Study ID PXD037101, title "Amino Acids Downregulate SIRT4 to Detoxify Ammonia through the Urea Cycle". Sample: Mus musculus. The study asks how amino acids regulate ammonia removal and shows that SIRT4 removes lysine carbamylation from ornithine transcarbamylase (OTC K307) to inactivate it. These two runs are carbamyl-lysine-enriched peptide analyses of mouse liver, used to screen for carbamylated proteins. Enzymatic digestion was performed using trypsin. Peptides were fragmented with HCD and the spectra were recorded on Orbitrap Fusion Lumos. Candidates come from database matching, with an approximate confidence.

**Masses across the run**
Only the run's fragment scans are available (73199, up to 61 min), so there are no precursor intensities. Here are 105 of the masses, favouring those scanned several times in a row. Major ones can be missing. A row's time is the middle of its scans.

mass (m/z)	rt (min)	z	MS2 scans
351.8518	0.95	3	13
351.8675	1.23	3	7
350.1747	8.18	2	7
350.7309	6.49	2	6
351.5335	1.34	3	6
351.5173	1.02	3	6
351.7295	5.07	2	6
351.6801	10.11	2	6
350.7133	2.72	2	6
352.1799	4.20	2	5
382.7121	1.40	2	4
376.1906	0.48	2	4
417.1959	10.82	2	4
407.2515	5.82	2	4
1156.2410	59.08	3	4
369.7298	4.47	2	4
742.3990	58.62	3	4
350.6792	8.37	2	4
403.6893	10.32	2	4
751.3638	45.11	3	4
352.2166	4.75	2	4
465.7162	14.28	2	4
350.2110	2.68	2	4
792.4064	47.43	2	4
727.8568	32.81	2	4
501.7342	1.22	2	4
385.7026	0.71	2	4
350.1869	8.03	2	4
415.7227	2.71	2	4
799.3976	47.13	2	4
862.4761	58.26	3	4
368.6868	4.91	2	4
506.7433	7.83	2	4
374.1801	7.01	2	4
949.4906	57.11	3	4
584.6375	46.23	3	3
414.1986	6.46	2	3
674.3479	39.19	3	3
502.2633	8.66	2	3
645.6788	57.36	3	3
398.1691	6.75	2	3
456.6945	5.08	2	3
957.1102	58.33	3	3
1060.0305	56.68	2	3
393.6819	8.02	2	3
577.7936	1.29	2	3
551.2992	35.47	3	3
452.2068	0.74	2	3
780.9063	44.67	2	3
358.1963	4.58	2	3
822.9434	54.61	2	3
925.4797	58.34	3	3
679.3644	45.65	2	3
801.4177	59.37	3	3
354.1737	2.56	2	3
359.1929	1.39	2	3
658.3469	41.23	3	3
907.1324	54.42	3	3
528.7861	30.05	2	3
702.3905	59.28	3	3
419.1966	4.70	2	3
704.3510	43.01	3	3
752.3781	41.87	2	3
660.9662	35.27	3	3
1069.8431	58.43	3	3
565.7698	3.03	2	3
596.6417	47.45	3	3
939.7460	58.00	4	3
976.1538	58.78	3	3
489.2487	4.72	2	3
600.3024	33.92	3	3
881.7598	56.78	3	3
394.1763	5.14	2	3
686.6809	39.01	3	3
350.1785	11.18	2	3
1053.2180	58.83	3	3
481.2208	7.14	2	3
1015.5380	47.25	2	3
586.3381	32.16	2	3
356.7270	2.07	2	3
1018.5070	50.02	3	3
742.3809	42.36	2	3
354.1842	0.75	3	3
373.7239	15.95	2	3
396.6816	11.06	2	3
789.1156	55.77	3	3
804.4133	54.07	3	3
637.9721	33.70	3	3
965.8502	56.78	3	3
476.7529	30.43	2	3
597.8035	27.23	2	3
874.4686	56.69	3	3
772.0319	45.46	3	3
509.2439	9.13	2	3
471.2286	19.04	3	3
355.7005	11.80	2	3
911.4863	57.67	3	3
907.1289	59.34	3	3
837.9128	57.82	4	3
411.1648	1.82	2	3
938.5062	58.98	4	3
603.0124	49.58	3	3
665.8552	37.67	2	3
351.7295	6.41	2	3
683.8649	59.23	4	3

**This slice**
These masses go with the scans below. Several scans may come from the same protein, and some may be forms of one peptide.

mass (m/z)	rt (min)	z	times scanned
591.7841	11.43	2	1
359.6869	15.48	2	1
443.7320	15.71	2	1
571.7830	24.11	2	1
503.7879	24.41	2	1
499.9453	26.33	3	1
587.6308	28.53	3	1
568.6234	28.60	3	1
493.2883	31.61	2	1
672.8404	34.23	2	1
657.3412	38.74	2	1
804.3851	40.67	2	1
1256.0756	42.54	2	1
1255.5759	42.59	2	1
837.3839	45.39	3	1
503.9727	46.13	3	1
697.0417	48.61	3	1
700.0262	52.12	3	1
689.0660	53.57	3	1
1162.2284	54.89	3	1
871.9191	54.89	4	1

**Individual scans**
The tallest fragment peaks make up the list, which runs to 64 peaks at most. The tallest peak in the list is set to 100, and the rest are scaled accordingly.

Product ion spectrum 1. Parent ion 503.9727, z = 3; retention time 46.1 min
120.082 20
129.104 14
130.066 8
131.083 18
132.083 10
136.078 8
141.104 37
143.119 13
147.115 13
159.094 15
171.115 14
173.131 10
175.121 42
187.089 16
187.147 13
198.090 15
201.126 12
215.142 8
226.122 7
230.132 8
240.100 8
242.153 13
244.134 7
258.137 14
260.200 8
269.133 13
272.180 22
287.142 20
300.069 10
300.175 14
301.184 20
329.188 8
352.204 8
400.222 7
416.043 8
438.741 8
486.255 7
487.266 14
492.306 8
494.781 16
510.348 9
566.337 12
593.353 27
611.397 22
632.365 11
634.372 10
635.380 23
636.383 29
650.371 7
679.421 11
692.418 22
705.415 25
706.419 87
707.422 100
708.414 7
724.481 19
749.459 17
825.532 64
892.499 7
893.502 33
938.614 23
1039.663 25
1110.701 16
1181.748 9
Call: ASGLAATITITHLLK
P(correct): 0.99
From: Cystathionine gamma-lyase (Cth, Q8VCN5)
Fragment assignments:
- y1-H2O, 129.104
- a2, 131.083
- y1, 147.115
- y3++, 187.147
- b3-H2O, 198.090
- internal AAT-H2O, 226.122
- internal GLA, 242.153
- internal AAT, 244.134
- y2, 260.200
- b4, 329.188
- internal ITH, 352.204
- b5, 400.222
- y4, 510.348
- y5, 611.397
- y6, 724.481
- y7, 825.532
- y8, 938.614
- y9, 1039.663
- y10, 1110.701
- y11, 1181.748

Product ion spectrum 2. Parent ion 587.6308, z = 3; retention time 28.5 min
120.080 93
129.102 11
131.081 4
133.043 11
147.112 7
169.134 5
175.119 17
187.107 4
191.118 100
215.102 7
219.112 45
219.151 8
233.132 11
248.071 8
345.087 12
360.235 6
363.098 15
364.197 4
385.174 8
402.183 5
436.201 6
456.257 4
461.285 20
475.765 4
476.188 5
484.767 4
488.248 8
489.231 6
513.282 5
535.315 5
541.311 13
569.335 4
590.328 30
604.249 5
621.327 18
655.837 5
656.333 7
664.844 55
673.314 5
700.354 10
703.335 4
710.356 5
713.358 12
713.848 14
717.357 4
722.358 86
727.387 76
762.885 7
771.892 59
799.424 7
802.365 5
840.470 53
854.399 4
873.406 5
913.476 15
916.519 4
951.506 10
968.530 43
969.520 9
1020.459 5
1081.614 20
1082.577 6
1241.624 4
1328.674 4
Call: AFVDSC(cam)LQLHETK(cam)R
P(correct): 0.90
From: Long-chain specific acyl-CoA dehydrogenase, mitochondrial (Acadl, P51174)
Fragment assignments:
- imm F, 120.080
- imm C(cam), 133.043
- y1, 175.119
- internal VD-CO, 187.107
- a2, 191.118
- internal VD, 215.102
- b2, 219.112
- internal SC(cam), 248.071
- internal DSC(cam)-H2O, 345.087
- y2, 360.235
- internal DSC(cam), 363.098
- y5++, 364.197
- internal C(cam)LQ, 402.183
- y3, 461.285
- y7-H2O++, 475.765
- y7++, 484.767
- y8++, 541.311
- y4, 590.328
- y9++, 621.327
- y10-H2O++, 655.837
- y10-NH3++, 656.333
- y10++, 664.844
- y5-NH3, 710.356
- y11-H2O++, 713.358
- y11-NH3++, 713.848
- y11++, 722.358
- y5, 727.387
- y12-H2O++, 762.885
- y12++, 771.892
- y6, 840.470
- y7-NH3, 951.506
- y7, 968.530
- y8, 1081.614
- y10, 1328.674

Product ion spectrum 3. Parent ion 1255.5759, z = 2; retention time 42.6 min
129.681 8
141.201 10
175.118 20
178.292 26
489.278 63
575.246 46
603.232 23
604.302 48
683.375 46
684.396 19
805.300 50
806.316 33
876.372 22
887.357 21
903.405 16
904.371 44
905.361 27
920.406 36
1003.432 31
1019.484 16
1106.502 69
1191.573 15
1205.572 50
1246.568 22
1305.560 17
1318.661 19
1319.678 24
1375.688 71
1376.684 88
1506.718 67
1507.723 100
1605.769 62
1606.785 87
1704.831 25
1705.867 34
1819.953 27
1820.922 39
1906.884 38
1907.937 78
Call: YMNGHSDVVMGLVSVNSDDLNSR picked at isotope +1
P(correct): 0.99
From: Cystathionine gamma-lyase (Cth, Q8VCN5)
Fragment assignments:
- y1, 175.118
- y4, 489.278
- b5, 603.232
- y5, 604.302
- b7, 805.300
- b8, 904.371
- y8, 920.406
- b9, 1003.432
- y9, 1019.484
- y10, 1106.502
- y11, 1205.572
- precursor-NH3++, 1246.568
- y12, 1318.661
- y13, 1375.688
- y13 13C, 1376.684
- y14, 1506.718
- y14 13C, 1507.723
- y15, 1605.769
- y15 13C, 1606.785
- y16, 1704.831
- y18, 1906.884

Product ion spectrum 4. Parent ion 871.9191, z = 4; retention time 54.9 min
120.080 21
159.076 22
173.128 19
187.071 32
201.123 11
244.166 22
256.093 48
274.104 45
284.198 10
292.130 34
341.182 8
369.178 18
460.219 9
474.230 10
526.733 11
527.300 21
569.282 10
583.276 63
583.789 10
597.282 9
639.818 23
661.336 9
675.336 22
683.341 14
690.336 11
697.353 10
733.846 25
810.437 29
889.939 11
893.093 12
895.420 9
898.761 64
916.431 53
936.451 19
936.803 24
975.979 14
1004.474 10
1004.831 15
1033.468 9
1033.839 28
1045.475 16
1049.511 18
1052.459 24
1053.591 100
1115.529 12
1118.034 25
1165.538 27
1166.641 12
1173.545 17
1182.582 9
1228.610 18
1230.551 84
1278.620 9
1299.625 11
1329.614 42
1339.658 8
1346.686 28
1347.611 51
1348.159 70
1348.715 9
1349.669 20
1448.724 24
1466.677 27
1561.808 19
Call: DASLSGFLPSFQHFATQAIHVGQEPEQWNSR
P(correct): 0.99
From: Cystathionine gamma-lyase (Cth, Q8VCN5)
Fragment assignments:
- imm F, 120.080
- a2, 159.076
- internal SL-CO, 173.128
- b2, 187.071
- internal SL, 201.123
- b3-H2O, 256.093
- b3, 274.104
- internal SGF, 292.130
- b4-H2O, 369.178
- internal PSFQ, 460.219
- internal PSFQH, 597.282
- y5, 690.336
- y12++, 733.846
- y15++, 889.939
- y23+++, 898.761
- y7, 916.431
- y24+++, 936.451
- y17++, 975.979
- y26+++, 1004.474
- y8, 1045.475
- y18++, 1049.511
- y19++, 1118.034
- y9, 1173.545
- y10, 1230.551
- y11, 1329.614
- y12, 1466.677

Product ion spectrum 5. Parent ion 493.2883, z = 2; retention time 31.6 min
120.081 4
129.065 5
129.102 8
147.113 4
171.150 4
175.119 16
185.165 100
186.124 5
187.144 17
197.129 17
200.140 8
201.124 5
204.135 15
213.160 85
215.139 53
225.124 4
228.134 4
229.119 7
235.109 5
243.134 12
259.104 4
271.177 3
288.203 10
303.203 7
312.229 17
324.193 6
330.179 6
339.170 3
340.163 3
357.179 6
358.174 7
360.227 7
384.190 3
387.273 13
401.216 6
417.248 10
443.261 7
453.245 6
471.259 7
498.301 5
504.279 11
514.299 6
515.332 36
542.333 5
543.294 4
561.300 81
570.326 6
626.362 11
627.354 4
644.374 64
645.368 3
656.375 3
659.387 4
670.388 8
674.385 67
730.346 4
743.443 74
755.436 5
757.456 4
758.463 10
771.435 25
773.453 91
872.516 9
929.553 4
Call: EIVEQVIR
P(correct): 0.99
From: Hydroxylysine kinase (Hykk, Q5U5V2)
Fragment assignments:
- y1, 175.119
- a2, 215.139
- b2-H2O, 225.124
- b2, 243.134
- y2-NH3, 271.177
- y2, 288.203
- b3-H2O, 324.193
- internal VEQ, 357.179
- y3, 387.273
- y4-NH3, 498.301
- y4, 515.332
- y5-H2O, 626.362
- y5-NH3, 627.354
- y5, 644.374
- y6, 743.443
Apparently also in the isolation window: LVVLGSGGVGK, 2+, precursor 493.31. Ions: y1 147.113, y2 204.135, b2 213.160, y3 303.203, b3 312.229, y4 360.227, y5 417.248, y6 504.279, y7 561.300, y8 674.385, y9 773.453, y10 872.516

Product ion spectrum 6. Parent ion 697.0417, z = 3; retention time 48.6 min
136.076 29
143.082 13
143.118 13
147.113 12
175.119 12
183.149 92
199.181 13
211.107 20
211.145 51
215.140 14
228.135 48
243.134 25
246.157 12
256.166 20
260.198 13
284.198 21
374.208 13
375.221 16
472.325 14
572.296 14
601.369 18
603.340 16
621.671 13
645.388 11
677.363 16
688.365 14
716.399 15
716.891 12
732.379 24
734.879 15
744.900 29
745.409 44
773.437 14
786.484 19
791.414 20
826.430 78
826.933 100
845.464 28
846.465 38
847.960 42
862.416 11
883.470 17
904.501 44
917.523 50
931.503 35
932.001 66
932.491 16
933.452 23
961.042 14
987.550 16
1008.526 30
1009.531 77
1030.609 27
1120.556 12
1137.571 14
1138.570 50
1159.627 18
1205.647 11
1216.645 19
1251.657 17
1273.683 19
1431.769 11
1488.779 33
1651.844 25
Call: VQPIYGGTNEIMK(cam)ELIAR
P(correct): 0.75
From: Long-chain specific acyl-CoA dehydrogenase, mitochondrial (Acadl, P51174), if the peptide is right
Fragment assignments:
- imm Y, 136.076
- y1, 175.119
- b2-NH3, 211.107
- b2, 228.135
- y2, 246.157
- internal PIY, 374.208
- y4, 472.325
- y5, 601.369
- y12++, 716.399
- y13++, 744.900
- y6, 786.484
- y14++, 826.430
- y14++ 13C, 826.933
- y7, 917.523
- y16++, 931.503
- y16++ 13C, 932.001
- y8, 1030.609
- y10, 1273.683
- y12, 1431.769
- b13, 1488.779
- y14, 1651.844

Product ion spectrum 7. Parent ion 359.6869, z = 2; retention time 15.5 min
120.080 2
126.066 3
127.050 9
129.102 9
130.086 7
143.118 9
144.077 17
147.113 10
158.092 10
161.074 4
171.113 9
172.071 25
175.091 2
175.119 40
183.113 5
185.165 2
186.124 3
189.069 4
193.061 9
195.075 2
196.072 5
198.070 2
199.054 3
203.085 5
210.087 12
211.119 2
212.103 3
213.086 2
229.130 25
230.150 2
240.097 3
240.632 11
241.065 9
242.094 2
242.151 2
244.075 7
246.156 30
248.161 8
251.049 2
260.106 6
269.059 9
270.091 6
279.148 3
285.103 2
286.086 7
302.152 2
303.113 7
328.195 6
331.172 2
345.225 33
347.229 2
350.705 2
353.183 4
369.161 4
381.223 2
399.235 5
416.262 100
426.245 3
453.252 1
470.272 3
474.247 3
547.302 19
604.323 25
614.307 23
Call: NGMAVAR
P(correct): 0.99
From: Cystathionine gamma-lyase (Cth, Q8VCN5)
Fragment assignments:
- internal AV-CO, 143.118
- a2, 144.077
- y1-NH3, 158.092
- internal GM-CO, 161.074
- internal AV, 171.113
- b2, 172.071
- internal MA-CO, 175.091
- y1, 175.119
- internal GM, 189.069
- internal MA, 203.085
- y2-NH3, 229.130
- internal AVA, 242.151
- y2, 246.156
- internal GMA, 260.106
- b3-H2O, 285.103
- b3-NH3, 286.086
- internal MAV, 302.152
- b3, 303.113
- y3-NH3, 328.195
- y3, 345.225
- y4-NH3, 399.235
- y4, 416.262
- y5, 547.302
- y6, 604.323

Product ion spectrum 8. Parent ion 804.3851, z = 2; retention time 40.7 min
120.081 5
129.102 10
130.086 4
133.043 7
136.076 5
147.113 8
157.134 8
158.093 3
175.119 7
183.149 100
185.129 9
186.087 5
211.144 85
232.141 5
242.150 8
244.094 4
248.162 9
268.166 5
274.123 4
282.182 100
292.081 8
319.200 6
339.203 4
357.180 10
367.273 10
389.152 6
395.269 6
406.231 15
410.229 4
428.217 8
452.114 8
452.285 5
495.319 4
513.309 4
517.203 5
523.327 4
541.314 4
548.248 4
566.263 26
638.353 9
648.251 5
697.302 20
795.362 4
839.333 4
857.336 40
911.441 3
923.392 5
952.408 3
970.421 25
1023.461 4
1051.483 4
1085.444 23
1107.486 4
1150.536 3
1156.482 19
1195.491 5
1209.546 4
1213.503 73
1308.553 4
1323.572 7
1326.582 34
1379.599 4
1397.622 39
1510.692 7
Call: PLALGADIC(cam)MC(cam)SATK
P(correct): 0.99
From: Cystathionine gamma-lyase (Cth, Q8VCN5)
Fragment assignments:
- y1-H2O, 129.102
- y1-NH3, 130.086
- imm C(cam), 133.043
- y1, 147.113
- internal LA-CO, 157.134
- a2, 183.149
- internal LA, 185.129
- b2, 211.144
- internal ALG, 242.150
- internal GAD, 244.094
- y2, 248.162
- internal IC(cam), 274.123
- b3, 282.182
- internal C(cam)M, 292.081
- y3, 319.200
- internal LGAD, 357.180
- a4, 367.273
- internal DIC(cam), 389.152
- b4, 395.269
- y4, 406.231
- b5, 452.285
- b6, 523.327
- y5-H2O, 548.248
- y5, 566.263
- b7, 638.353
- y6, 697.302
- y7-H2O, 839.333
- y7, 857.336
- y8-H2O, 952.408
- y8, 970.421
- y9, 1085.444
- y10, 1156.482
- y11-H2O, 1195.491
- y11, 1213.503
- y12, 1326.582
- y13-H2O, 1379.599
- y13, 1397.622
- y14, 1510.692

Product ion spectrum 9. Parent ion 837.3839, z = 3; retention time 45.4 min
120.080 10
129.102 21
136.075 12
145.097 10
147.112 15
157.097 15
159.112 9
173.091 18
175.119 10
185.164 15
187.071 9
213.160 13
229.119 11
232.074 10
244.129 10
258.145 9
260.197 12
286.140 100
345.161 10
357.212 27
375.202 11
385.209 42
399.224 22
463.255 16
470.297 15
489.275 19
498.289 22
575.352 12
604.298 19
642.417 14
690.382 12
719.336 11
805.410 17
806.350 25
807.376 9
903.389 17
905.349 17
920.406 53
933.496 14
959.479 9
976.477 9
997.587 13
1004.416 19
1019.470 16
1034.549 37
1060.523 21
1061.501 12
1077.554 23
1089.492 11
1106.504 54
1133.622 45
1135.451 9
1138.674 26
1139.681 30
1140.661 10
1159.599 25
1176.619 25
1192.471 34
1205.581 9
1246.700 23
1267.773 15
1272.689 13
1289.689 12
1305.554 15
Call: YMN(deam)GHSDVVMGLVSVNSDDLNSR
P(correct): 0.90
From: Cystathionine gamma-lyase (Cth, Q8VCN5)
Fragment assignments:
- imm Y, 136.075
- y1, 175.119
- internal GLVS, 357.212
- y4, 489.275
- y5, 604.298
- y6, 719.336
- y7, 806.350
- y8-NH3, 903.389
- b8, 905.349
- y8, 920.406
- b9, 1004.416
- y9, 1019.470
- y10-NH3, 1089.492
- y10, 1106.504
- b10, 1135.451
- b11, 1192.471
- y11, 1205.581
- b12, 1305.554

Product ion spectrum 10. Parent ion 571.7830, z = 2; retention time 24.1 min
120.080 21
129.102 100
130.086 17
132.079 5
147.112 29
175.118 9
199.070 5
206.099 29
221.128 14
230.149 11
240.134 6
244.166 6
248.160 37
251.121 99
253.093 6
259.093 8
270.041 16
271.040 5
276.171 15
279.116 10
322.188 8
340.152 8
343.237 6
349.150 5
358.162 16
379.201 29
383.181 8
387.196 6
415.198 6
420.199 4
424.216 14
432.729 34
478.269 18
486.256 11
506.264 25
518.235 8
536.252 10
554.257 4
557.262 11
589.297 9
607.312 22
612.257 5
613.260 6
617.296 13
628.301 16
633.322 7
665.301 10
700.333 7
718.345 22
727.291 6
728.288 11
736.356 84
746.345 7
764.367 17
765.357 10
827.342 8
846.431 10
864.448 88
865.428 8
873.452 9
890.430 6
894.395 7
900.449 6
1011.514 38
Call: MFKEEVMTK
P(correct): 0.99
From: Hydroxylysine kinase (Hykk, Q5U5V2)
Fragment assignments:
- imm F, 120.080
- y1-H2O, 129.102
- y1-NH3, 130.086
- y1, 147.112
- y2-H2O, 230.149
- y2, 248.160
- a2, 251.121
- internal EE, 259.093
- internal FK, 276.171
- b2, 279.116
- internal EEV-H2O, 340.152
- internal EEV, 358.162
- y3, 379.201
- y7-NH3++, 424.216
- y7++, 432.729
- y4, 478.269
- internal KEEV, 486.256
- y8++, 506.264
- b4, 536.252
- y5-H2O, 589.297
- y5, 607.312
- b5, 665.301
- y6-H2O, 718.345
- y6, 736.356
- b6-H2O, 746.345
- b6, 764.367
- y7-H2O, 846.431
- y7, 864.448
- y8, 1011.514

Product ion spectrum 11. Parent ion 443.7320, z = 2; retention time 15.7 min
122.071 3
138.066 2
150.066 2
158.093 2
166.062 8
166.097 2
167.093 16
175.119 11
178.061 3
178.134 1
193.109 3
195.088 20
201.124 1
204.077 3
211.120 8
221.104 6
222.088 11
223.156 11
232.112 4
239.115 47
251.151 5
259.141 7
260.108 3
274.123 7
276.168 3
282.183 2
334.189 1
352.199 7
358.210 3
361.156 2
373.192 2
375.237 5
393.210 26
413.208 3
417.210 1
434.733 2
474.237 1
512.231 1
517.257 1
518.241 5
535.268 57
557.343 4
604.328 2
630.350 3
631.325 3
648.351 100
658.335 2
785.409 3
Call: THIC(cam)VTR
P(correct): 0.99
From: Long-chain specific acyl-CoA dehydrogenase, mitochondrial (Acadl, P51174)
Fragment assignments:
- y1-NH3, 158.093
- y1, 175.119
- internal VT, 201.124
- a2, 211.120
- b2-H2O, 221.104
- internal HI-CO, 223.156
- internal C(cam)V-CO, 232.112
- b2, 239.115
- internal HI, 251.151
- y2-NH3, 259.141
- internal C(cam)V, 260.108
- internal IC(cam), 274.123
- y2, 276.168
- b3-H2O, 334.189
- b3, 352.199
- y3-NH3, 358.210
- internal C(cam)VT, 361.156
- internal IC(cam)V, 373.192
- y3, 375.237
- y6++, 393.210
- precursor-H2O++, 434.733
- internal IC(cam)VT, 474.237
- b4, 512.231
- y4-H2O, 517.257
- y4-NH3, 518.241
- y4, 535.268
- y5-NH3, 631.325
- y5, 648.351
- y6, 785.409

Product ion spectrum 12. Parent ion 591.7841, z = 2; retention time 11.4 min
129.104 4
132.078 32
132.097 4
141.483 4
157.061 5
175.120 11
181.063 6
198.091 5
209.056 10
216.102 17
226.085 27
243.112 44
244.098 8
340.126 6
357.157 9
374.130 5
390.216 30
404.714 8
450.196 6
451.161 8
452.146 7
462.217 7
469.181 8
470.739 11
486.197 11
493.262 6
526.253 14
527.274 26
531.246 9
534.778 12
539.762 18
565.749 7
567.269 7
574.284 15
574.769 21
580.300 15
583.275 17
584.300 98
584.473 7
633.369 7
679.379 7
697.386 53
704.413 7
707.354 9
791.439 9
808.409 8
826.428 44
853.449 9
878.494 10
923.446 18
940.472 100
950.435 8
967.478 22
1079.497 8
Call: NQNELGHSQR
P(correct): 0.99
From: Sideroflexin-2 (Sfxn2, Q925N2)
Fragment assignments:
- y1, 175.120
- internal SQ-H2O, 198.091
- internal SQ, 216.102
- b2-NH3, 226.085
- b2, 243.112
- internal NE, 244.098
- b3-NH3, 340.126
- b3, 357.157
- y3, 390.216
- y7-H2O++, 404.714
- b4-NH3, 469.181
- y8++, 470.739
- b4, 486.197
- y9-NH3++, 526.253
- y4, 527.274
- y9++, 534.778
- y5-NH3, 567.269
- precursor-NH3++, 583.275
- y5, 584.300
- y6-H2O, 679.379
- y6, 697.386
- y7-H2O, 808.409
- y7, 826.428
- y8-NH3, 923.446
- y8, 940.472

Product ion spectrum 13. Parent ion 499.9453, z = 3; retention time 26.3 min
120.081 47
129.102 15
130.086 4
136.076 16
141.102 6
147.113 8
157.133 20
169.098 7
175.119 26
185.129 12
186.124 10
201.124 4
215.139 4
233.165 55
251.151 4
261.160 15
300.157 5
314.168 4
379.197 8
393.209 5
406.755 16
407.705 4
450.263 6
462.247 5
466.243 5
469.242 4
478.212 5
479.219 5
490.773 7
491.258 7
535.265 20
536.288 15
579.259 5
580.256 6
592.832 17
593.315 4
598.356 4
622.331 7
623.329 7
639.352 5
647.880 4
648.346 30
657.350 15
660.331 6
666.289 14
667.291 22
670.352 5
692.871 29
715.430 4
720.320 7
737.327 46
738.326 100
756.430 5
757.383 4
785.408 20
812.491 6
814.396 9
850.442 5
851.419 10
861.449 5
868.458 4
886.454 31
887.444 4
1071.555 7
Relative to scan 11, the neutral mass is about 611.36 Da heavier. Shared peaks include that scan's y1, y4, y5, y6 and y6++.
Call: LAELK(cam)THIC(cam)VTR
P(correct): 0.90
From: Long-chain specific acyl-CoA dehydrogenase, mitochondrial (Acadl, P51174)
Fragment assignments:
- a2, 157.133
- y1, 175.119
- b2, 185.129
- b3, 314.168
- y6++, 393.209
- y11+++, 462.247
- y4, 535.265
- y8++, 536.288
- y9++, 592.832
- y5, 648.346
- y10++, 657.350
- y11++, 692.871
- y6, 785.408
- y7-H2O, 868.458
- y7, 886.454
- y8, 1071.555

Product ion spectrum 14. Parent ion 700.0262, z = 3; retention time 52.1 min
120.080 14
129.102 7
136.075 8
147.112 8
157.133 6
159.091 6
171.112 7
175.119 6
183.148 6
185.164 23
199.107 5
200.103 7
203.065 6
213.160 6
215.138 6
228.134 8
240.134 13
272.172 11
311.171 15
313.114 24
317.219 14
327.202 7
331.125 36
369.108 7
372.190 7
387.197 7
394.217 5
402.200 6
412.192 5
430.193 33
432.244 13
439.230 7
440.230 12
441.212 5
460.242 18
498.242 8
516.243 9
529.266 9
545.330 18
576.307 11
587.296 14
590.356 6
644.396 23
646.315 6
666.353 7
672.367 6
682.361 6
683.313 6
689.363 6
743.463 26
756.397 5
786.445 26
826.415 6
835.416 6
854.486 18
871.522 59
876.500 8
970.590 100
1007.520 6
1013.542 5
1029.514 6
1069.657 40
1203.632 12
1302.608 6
Call: VITDPMHTPVTLFWPTDK
P(correct): 0.90
From: Stabilin-2 (Stab2, Q8R4U0)
Fragment assignments:
- imm F, 120.080
- y1-H2O, 129.102
- y1, 147.112
- imm W, 159.091
- a2, 185.164
- b2, 213.160
- y4, 460.242
- y5, 646.315
- y14-H2O++, 826.415
- y14++, 835.416
- y8, 1007.520
- y10, 1203.632
Apparently also in the isolation window: DSQVVQVVLDGLK, 2+, precursor 700.39. Ions: b2 203.065, y3 317.219, b3 331.125, b4 430.193, y4 432.244, y5 545.330, y6 644.396, y7 743.463, y8 871.522, y9 970.590, y10 1069.657

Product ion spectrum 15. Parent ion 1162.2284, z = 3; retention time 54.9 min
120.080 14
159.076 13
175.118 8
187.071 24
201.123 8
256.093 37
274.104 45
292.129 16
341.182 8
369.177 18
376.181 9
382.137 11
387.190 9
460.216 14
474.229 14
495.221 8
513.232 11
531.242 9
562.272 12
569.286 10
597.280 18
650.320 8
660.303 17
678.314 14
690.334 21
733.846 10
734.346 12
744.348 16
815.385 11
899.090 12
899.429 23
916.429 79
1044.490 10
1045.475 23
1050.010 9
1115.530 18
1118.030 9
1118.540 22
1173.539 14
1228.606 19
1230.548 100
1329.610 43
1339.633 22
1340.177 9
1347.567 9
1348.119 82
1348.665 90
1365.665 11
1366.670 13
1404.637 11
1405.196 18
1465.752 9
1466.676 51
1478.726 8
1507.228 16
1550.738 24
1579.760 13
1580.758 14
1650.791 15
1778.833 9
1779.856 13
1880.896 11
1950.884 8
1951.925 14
Same neutral mass as scan 4, at another charge and at about the same time. The peaks in common include scan 4's y7, y8, y9, y10, y11, y12, y12++ and y19++.
Call: DASLSGFLPSFQHFATQAIHVGQEPEQWNSR
P(correct): 0.99
From: Cystathionine gamma-lyase (Cth, Q8VCN5)
Fragment assignments:
- imm F, 120.080
- a2, 159.076
- y1, 175.118
- b2, 187.071
- internal SL, 201.123
- b3-H2O, 256.093
- b3, 274.104
- internal SGF, 292.129
- b4-H2O, 369.177
- b4, 387.190
- internal PSFQ, 460.216
- b6-H2O, 513.232
- b6, 531.242
- y4, 562.272
- internal PSFQH, 597.280
- b7-H2O, 660.303
- b7, 678.314
- y5, 690.334
- y12++, 733.846
- y12++ 13C, 734.346
- internal PSFQHF, 744.348
- y7, 916.429
- y8, 1045.475
- y19++, 1118.030
- y19++ 13C, 1118.540
- y9, 1173.539
- y10, 1230.548
- y11, 1329.610
- y12, 1466.676
- y13, 1579.760
- y13 13C, 1580.758
- y14, 1650.791
- y15, 1778.833

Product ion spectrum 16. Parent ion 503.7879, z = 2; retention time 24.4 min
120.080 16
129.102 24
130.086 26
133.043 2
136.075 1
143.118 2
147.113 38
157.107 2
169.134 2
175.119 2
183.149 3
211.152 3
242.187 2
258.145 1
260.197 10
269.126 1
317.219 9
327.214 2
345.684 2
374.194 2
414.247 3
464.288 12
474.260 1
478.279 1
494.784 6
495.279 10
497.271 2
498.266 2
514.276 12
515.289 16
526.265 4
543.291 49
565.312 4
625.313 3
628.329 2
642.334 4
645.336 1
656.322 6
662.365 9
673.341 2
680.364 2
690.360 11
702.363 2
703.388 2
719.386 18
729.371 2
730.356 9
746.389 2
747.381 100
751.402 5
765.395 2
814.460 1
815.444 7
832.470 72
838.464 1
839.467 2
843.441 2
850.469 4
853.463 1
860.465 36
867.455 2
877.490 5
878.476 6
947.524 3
Call: RVASEFGLK
P(correct): 0.99
From: Cystathionine gamma-lyase (Cth, Q8VCN5)
Fragment assignments:
- imm F, 120.080
- y1-H2O, 129.102
- y1-NH3, 130.086
- y1, 147.113
- y2-H2O, 242.187
- internal VAS, 258.145
- y2, 260.197
- y3, 317.219
- b3, 327.214
- b6++, 345.684
- b7++, 374.194
- b4, 414.247
- y4, 464.288
- precursor-H2O++, 494.784
- precursor-NH3++, 495.279
- b5-NH3, 526.265
- b5, 543.291
- a6, 662.365
- y6, 680.364
- b6, 690.360
- a7, 719.386
- b7-H2O, 729.371
- b7-NH3, 730.356
- b7, 747.381
- y7, 751.402
- a8, 832.470
- b8-NH3, 843.441
- y8, 850.469
- b8, 860.465

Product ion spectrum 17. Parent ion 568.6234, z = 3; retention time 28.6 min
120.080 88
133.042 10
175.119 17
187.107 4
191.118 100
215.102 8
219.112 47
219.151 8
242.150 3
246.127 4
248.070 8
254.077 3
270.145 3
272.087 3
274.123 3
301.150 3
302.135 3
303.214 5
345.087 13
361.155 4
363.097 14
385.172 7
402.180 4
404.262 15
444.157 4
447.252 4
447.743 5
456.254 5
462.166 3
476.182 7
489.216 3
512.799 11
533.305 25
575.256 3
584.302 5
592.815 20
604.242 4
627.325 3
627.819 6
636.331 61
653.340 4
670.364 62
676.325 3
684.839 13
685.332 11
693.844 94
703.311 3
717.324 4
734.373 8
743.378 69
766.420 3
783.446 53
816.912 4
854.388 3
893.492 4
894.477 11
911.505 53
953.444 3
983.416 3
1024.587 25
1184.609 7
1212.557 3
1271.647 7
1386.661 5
Relative to scan 2, this peptide measures about 57.02 Da lighter. Shared peaks include that scan's b2 and y1. Shifted by that mass: that scan's y2 to 303.214, y3 to 404.262, y4 to 533.305, y5 to 670.364, y6 to 783.446.
Call: AFVDSC(cam)LQLHETKR
P(correct): 0.99
From: Long-chain specific acyl-CoA dehydrogenase, mitochondrial (Acadl, P51174)
Fragment assignments:
- imm F, 120.080
- imm C(cam), 133.042
- y1, 175.119
- internal VD-CO, 187.107
- a2, 191.118
- internal VD, 215.102
- b2, 219.112
- internal LQ, 242.150
- internal C(cam)L-CO, 246.127
- internal SC(cam), 248.070
- internal C(cam)L, 274.123
- internal VDS, 302.135
- y2, 303.214
- internal DSC(cam)-H2O, 345.087
- internal SC(cam)L, 361.155
- internal DSC(cam), 363.097
- internal C(cam)LQ, 402.180
- y3, 404.262
- y7-H2O++, 447.252
- y7-NH3++, 447.743
- y7++, 456.254
- internal VDSC(cam), 462.166
- internal DSC(cam)L, 476.182
- internal SC(cam)LQ, 489.216
- y8++, 512.799
- y4, 533.305
- y9-NH3++, 584.302
- y9++, 592.815
- y10-H2O++, 627.325
- y10-NH3++, 627.819
- y10++, 636.331
- y5-NH3, 653.340
- y5, 670.364
- y11-H2O++, 684.839
- y11-NH3++, 685.332
- y11++, 693.844
- y12-H2O++, 734.373
- y12++, 743.378
- y6-NH3, 766.420
- y6, 783.446
- y13++, 816.912
- y7-H2O, 893.492
- y7-NH3, 894.477
- y7, 911.505
- y8, 1024.587
- y9, 1184.609
- y10, 1271.647
- y11, 1386.661

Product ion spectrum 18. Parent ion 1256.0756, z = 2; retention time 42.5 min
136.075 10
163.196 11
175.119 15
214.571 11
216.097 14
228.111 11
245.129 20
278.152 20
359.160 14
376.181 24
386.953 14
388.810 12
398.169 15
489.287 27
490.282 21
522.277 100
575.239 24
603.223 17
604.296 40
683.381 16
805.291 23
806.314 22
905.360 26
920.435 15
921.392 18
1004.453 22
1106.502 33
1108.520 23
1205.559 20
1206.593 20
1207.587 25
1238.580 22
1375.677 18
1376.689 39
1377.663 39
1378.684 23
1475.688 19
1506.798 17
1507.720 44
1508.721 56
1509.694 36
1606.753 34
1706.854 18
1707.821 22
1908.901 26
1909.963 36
Call: YMNGHSDVVMGLVSVNSDDLNSR picked at isotope +2
P(correct): 0.75
Alternatives: YMNGHSDVVMGLVSVN(deam)SDDLNSR picked at isotope +1 [0.05]
Either deamidation, or the instrument picked a heavier isotope.
From: Cystathionine gamma-lyase (Cth, Q8VCN5)
Fragment assignments (best match):
- imm Y, 136.075
- y1, 175.119
- y2-NH3, 245.129
- y4, 489.287
- a5, 575.239
- b5, 603.223
- y5, 604.296
- b7, 805.291
- y10, 1106.502
- y11, 1205.559
- y13, 1375.677
- y13 13C, 1376.689

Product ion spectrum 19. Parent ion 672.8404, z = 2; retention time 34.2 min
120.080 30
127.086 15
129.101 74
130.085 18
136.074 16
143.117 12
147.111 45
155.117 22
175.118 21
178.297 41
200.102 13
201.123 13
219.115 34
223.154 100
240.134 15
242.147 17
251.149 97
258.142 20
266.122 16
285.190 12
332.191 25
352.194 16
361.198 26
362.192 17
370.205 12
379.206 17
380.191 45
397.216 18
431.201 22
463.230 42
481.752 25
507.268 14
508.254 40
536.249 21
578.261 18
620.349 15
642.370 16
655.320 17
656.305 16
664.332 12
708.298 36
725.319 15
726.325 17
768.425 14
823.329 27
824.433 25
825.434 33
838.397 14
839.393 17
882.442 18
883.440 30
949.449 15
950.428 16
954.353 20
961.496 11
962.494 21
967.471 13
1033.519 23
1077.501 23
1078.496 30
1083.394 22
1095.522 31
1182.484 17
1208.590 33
Call: HLQQLFDMGQK
P(correct): 0.99
From: Hydroxylysine kinase (Hykk, Q5U5V2)
Fragment assignments:
- imm F, 120.080
- y1-H2O, 129.101
- y1-NH3, 130.085
- y1, 147.111
- a2, 223.154
- b2, 251.149
- y2-NH3, 258.142
- y3, 332.191
- b3-H2O, 361.198
- internal LQQ, 370.205
- b3, 379.206
- y4, 463.230
- b4, 507.268
- y5, 578.261
- b5, 620.349
- precursor-NH3++, 664.332
- y6-NH3, 708.298
- y6, 725.319
- b7, 882.442
- y8-NH3, 949.449
- y9-NH3, 1077.501
- y9-NH3 13C, 1078.496

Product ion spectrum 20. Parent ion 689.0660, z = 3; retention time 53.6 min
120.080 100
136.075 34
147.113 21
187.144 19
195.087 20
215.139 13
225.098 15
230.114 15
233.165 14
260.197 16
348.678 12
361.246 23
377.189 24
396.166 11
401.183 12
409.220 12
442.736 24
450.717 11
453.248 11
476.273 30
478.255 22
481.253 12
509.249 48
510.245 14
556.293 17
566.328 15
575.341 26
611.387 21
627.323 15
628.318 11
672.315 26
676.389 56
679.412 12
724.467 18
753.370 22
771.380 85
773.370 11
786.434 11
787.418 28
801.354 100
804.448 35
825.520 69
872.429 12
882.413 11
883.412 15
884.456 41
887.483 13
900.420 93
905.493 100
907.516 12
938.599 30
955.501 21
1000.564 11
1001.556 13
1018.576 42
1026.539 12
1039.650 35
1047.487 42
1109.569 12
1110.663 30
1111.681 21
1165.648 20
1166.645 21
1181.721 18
Relative to scan 1, the neutral mass is about 555.28 Da heavier. Recurring here: scan 1's y1, y2, y3++, y5, y6, y7, y8 and y9. Moved by the same mass: that scan's b4 to 884.456 (b9 here), b5 to 955.501 (b10 here).
Call: HSLAFASGLAATITITHLLK
P(correct): 0.99
From: Cystathionine gamma-lyase (Cth, Q8VCN5)
Fragment assignments:
- imm F, 120.080
- y1, 147.113
- y3++, 187.144
- b2, 225.098
- y2, 260.197
- b7-H2O++, 348.678
- b8-H2O++, 377.189
- b4, 409.220
- b9++, 442.736
- internal TITH, 453.248
- b10++, 478.255
- b5, 556.293
- y5, 611.387
- b6, 627.323
- y6, 724.467
- b8-H2O, 753.370
- b8, 771.380
- y7, 825.520
- b9, 884.456
- y8, 938.599
- b10, 955.501
- b11, 1026.539
- y9, 1039.650
- b12-H2O, 1109.569
- y11, 1181.721

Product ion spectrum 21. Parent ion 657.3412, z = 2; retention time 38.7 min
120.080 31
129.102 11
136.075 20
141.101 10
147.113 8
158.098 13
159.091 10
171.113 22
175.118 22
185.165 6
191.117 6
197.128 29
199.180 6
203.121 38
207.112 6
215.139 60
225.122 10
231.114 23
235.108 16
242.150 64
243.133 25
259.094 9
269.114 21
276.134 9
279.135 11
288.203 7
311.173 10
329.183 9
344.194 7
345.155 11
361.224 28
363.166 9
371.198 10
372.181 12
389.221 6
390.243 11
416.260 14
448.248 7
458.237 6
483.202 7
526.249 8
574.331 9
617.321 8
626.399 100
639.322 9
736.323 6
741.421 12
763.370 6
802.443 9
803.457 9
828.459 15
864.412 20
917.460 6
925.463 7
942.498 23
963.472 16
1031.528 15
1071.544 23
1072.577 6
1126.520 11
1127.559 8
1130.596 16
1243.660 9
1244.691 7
Call: ELENSDPLGALR
P(correct): 0.99
From: Stabilin-2 (Stab2, Q8R4U0)
Fragment assignments:
- y1, 175.118
- a2, 215.139
- b2-H2O, 225.122
- internal LGA, 242.150
- b2, 243.133
- y2, 288.203
- b3, 372.181
- y4, 416.260
- y6, 626.399
- y7, 741.421
- y8, 828.459
- y9-NH3, 925.463
- y9, 942.498
- y10, 1071.544

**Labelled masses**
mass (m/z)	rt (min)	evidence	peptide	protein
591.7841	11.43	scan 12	NQNELGHSQR	Sfxn2
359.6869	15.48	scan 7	NGMAVAR	Cth
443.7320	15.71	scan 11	THIC(cam)VTR	Acadl
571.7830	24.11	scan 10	MFKEEVMTK	Hykk
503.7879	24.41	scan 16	RVASEFGLK	Cth
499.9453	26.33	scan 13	LAELK(cam)THIC(cam)VTR	Acadl
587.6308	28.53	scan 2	AFVDSC(cam)LQLHETK(cam)R	Acadl
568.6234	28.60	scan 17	AFVDSC(cam)LQLHETKR	Acadl
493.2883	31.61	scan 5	EIVEQVIR	Hykk
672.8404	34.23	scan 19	HLQQLFDMGQK	Hykk
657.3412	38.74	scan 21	ELENSDPLGALR	Stab2
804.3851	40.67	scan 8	PLALGADIC(cam)MC(cam)SATK	Cth
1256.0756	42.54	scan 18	YMNGHSDVVMGLVSVNSDDLNSR picked at isotope +2 (uncertain)	Cth
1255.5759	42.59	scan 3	YMNGHSDVVMGLVSVNSDDLNSR picked at isotope +1	Cth
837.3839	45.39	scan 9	YMN(deam)GHSDVVMGLVSVNSDDLNSR	Cth
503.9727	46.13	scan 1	ASGLAATITITHLLK	Cth
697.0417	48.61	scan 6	VQPIYGGTNEIMK(cam)ELIAR (uncertain)	Acadl, if the peptide is right
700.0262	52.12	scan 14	VITDPMHTPVTLFWPTDK	Stab2
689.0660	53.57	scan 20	HSLAFASGLAATITITHLLK	Cth
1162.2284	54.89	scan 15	DASLSGFLPSFQHFATQAIHVGQEPEQWNSR	Cth
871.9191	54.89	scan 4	DASLSGFLPSFQHFATQAIHVGQEPEQWNSR	Cth

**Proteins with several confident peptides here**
- Scans 1, 3, 4, 7, 8, 9, 15, 16, 18 and 20: 7 peptides of Cystathionine gamma-lyase (Cth, Q8VCN5). These scans cover residues 4-34, 82-101, 122-130, 197-234 and 271-277 of its 398 residues.
- Scans 2, 11, 13 and 17: 3 peptides of Long-chain specific acyl-CoA dehydrogenase, mitochondrial (Acadl, P51174). These scans cover residues 334-359 of its 430 residues. Scan 6 may belong here too.
- Scans 5, 10 and 19: 3 peptides of Hydroxylysine kinase (Hykk, Q5U5V2). These scans cover residues 201-217 and 347-357 of its 376 residues.
- Scans 14 and 21: 2 peptides of Stabilin-2 (Stab2, Q8R4U0). These scans cover residues 1775-1792 and 2547-2558 of its 2559 residues.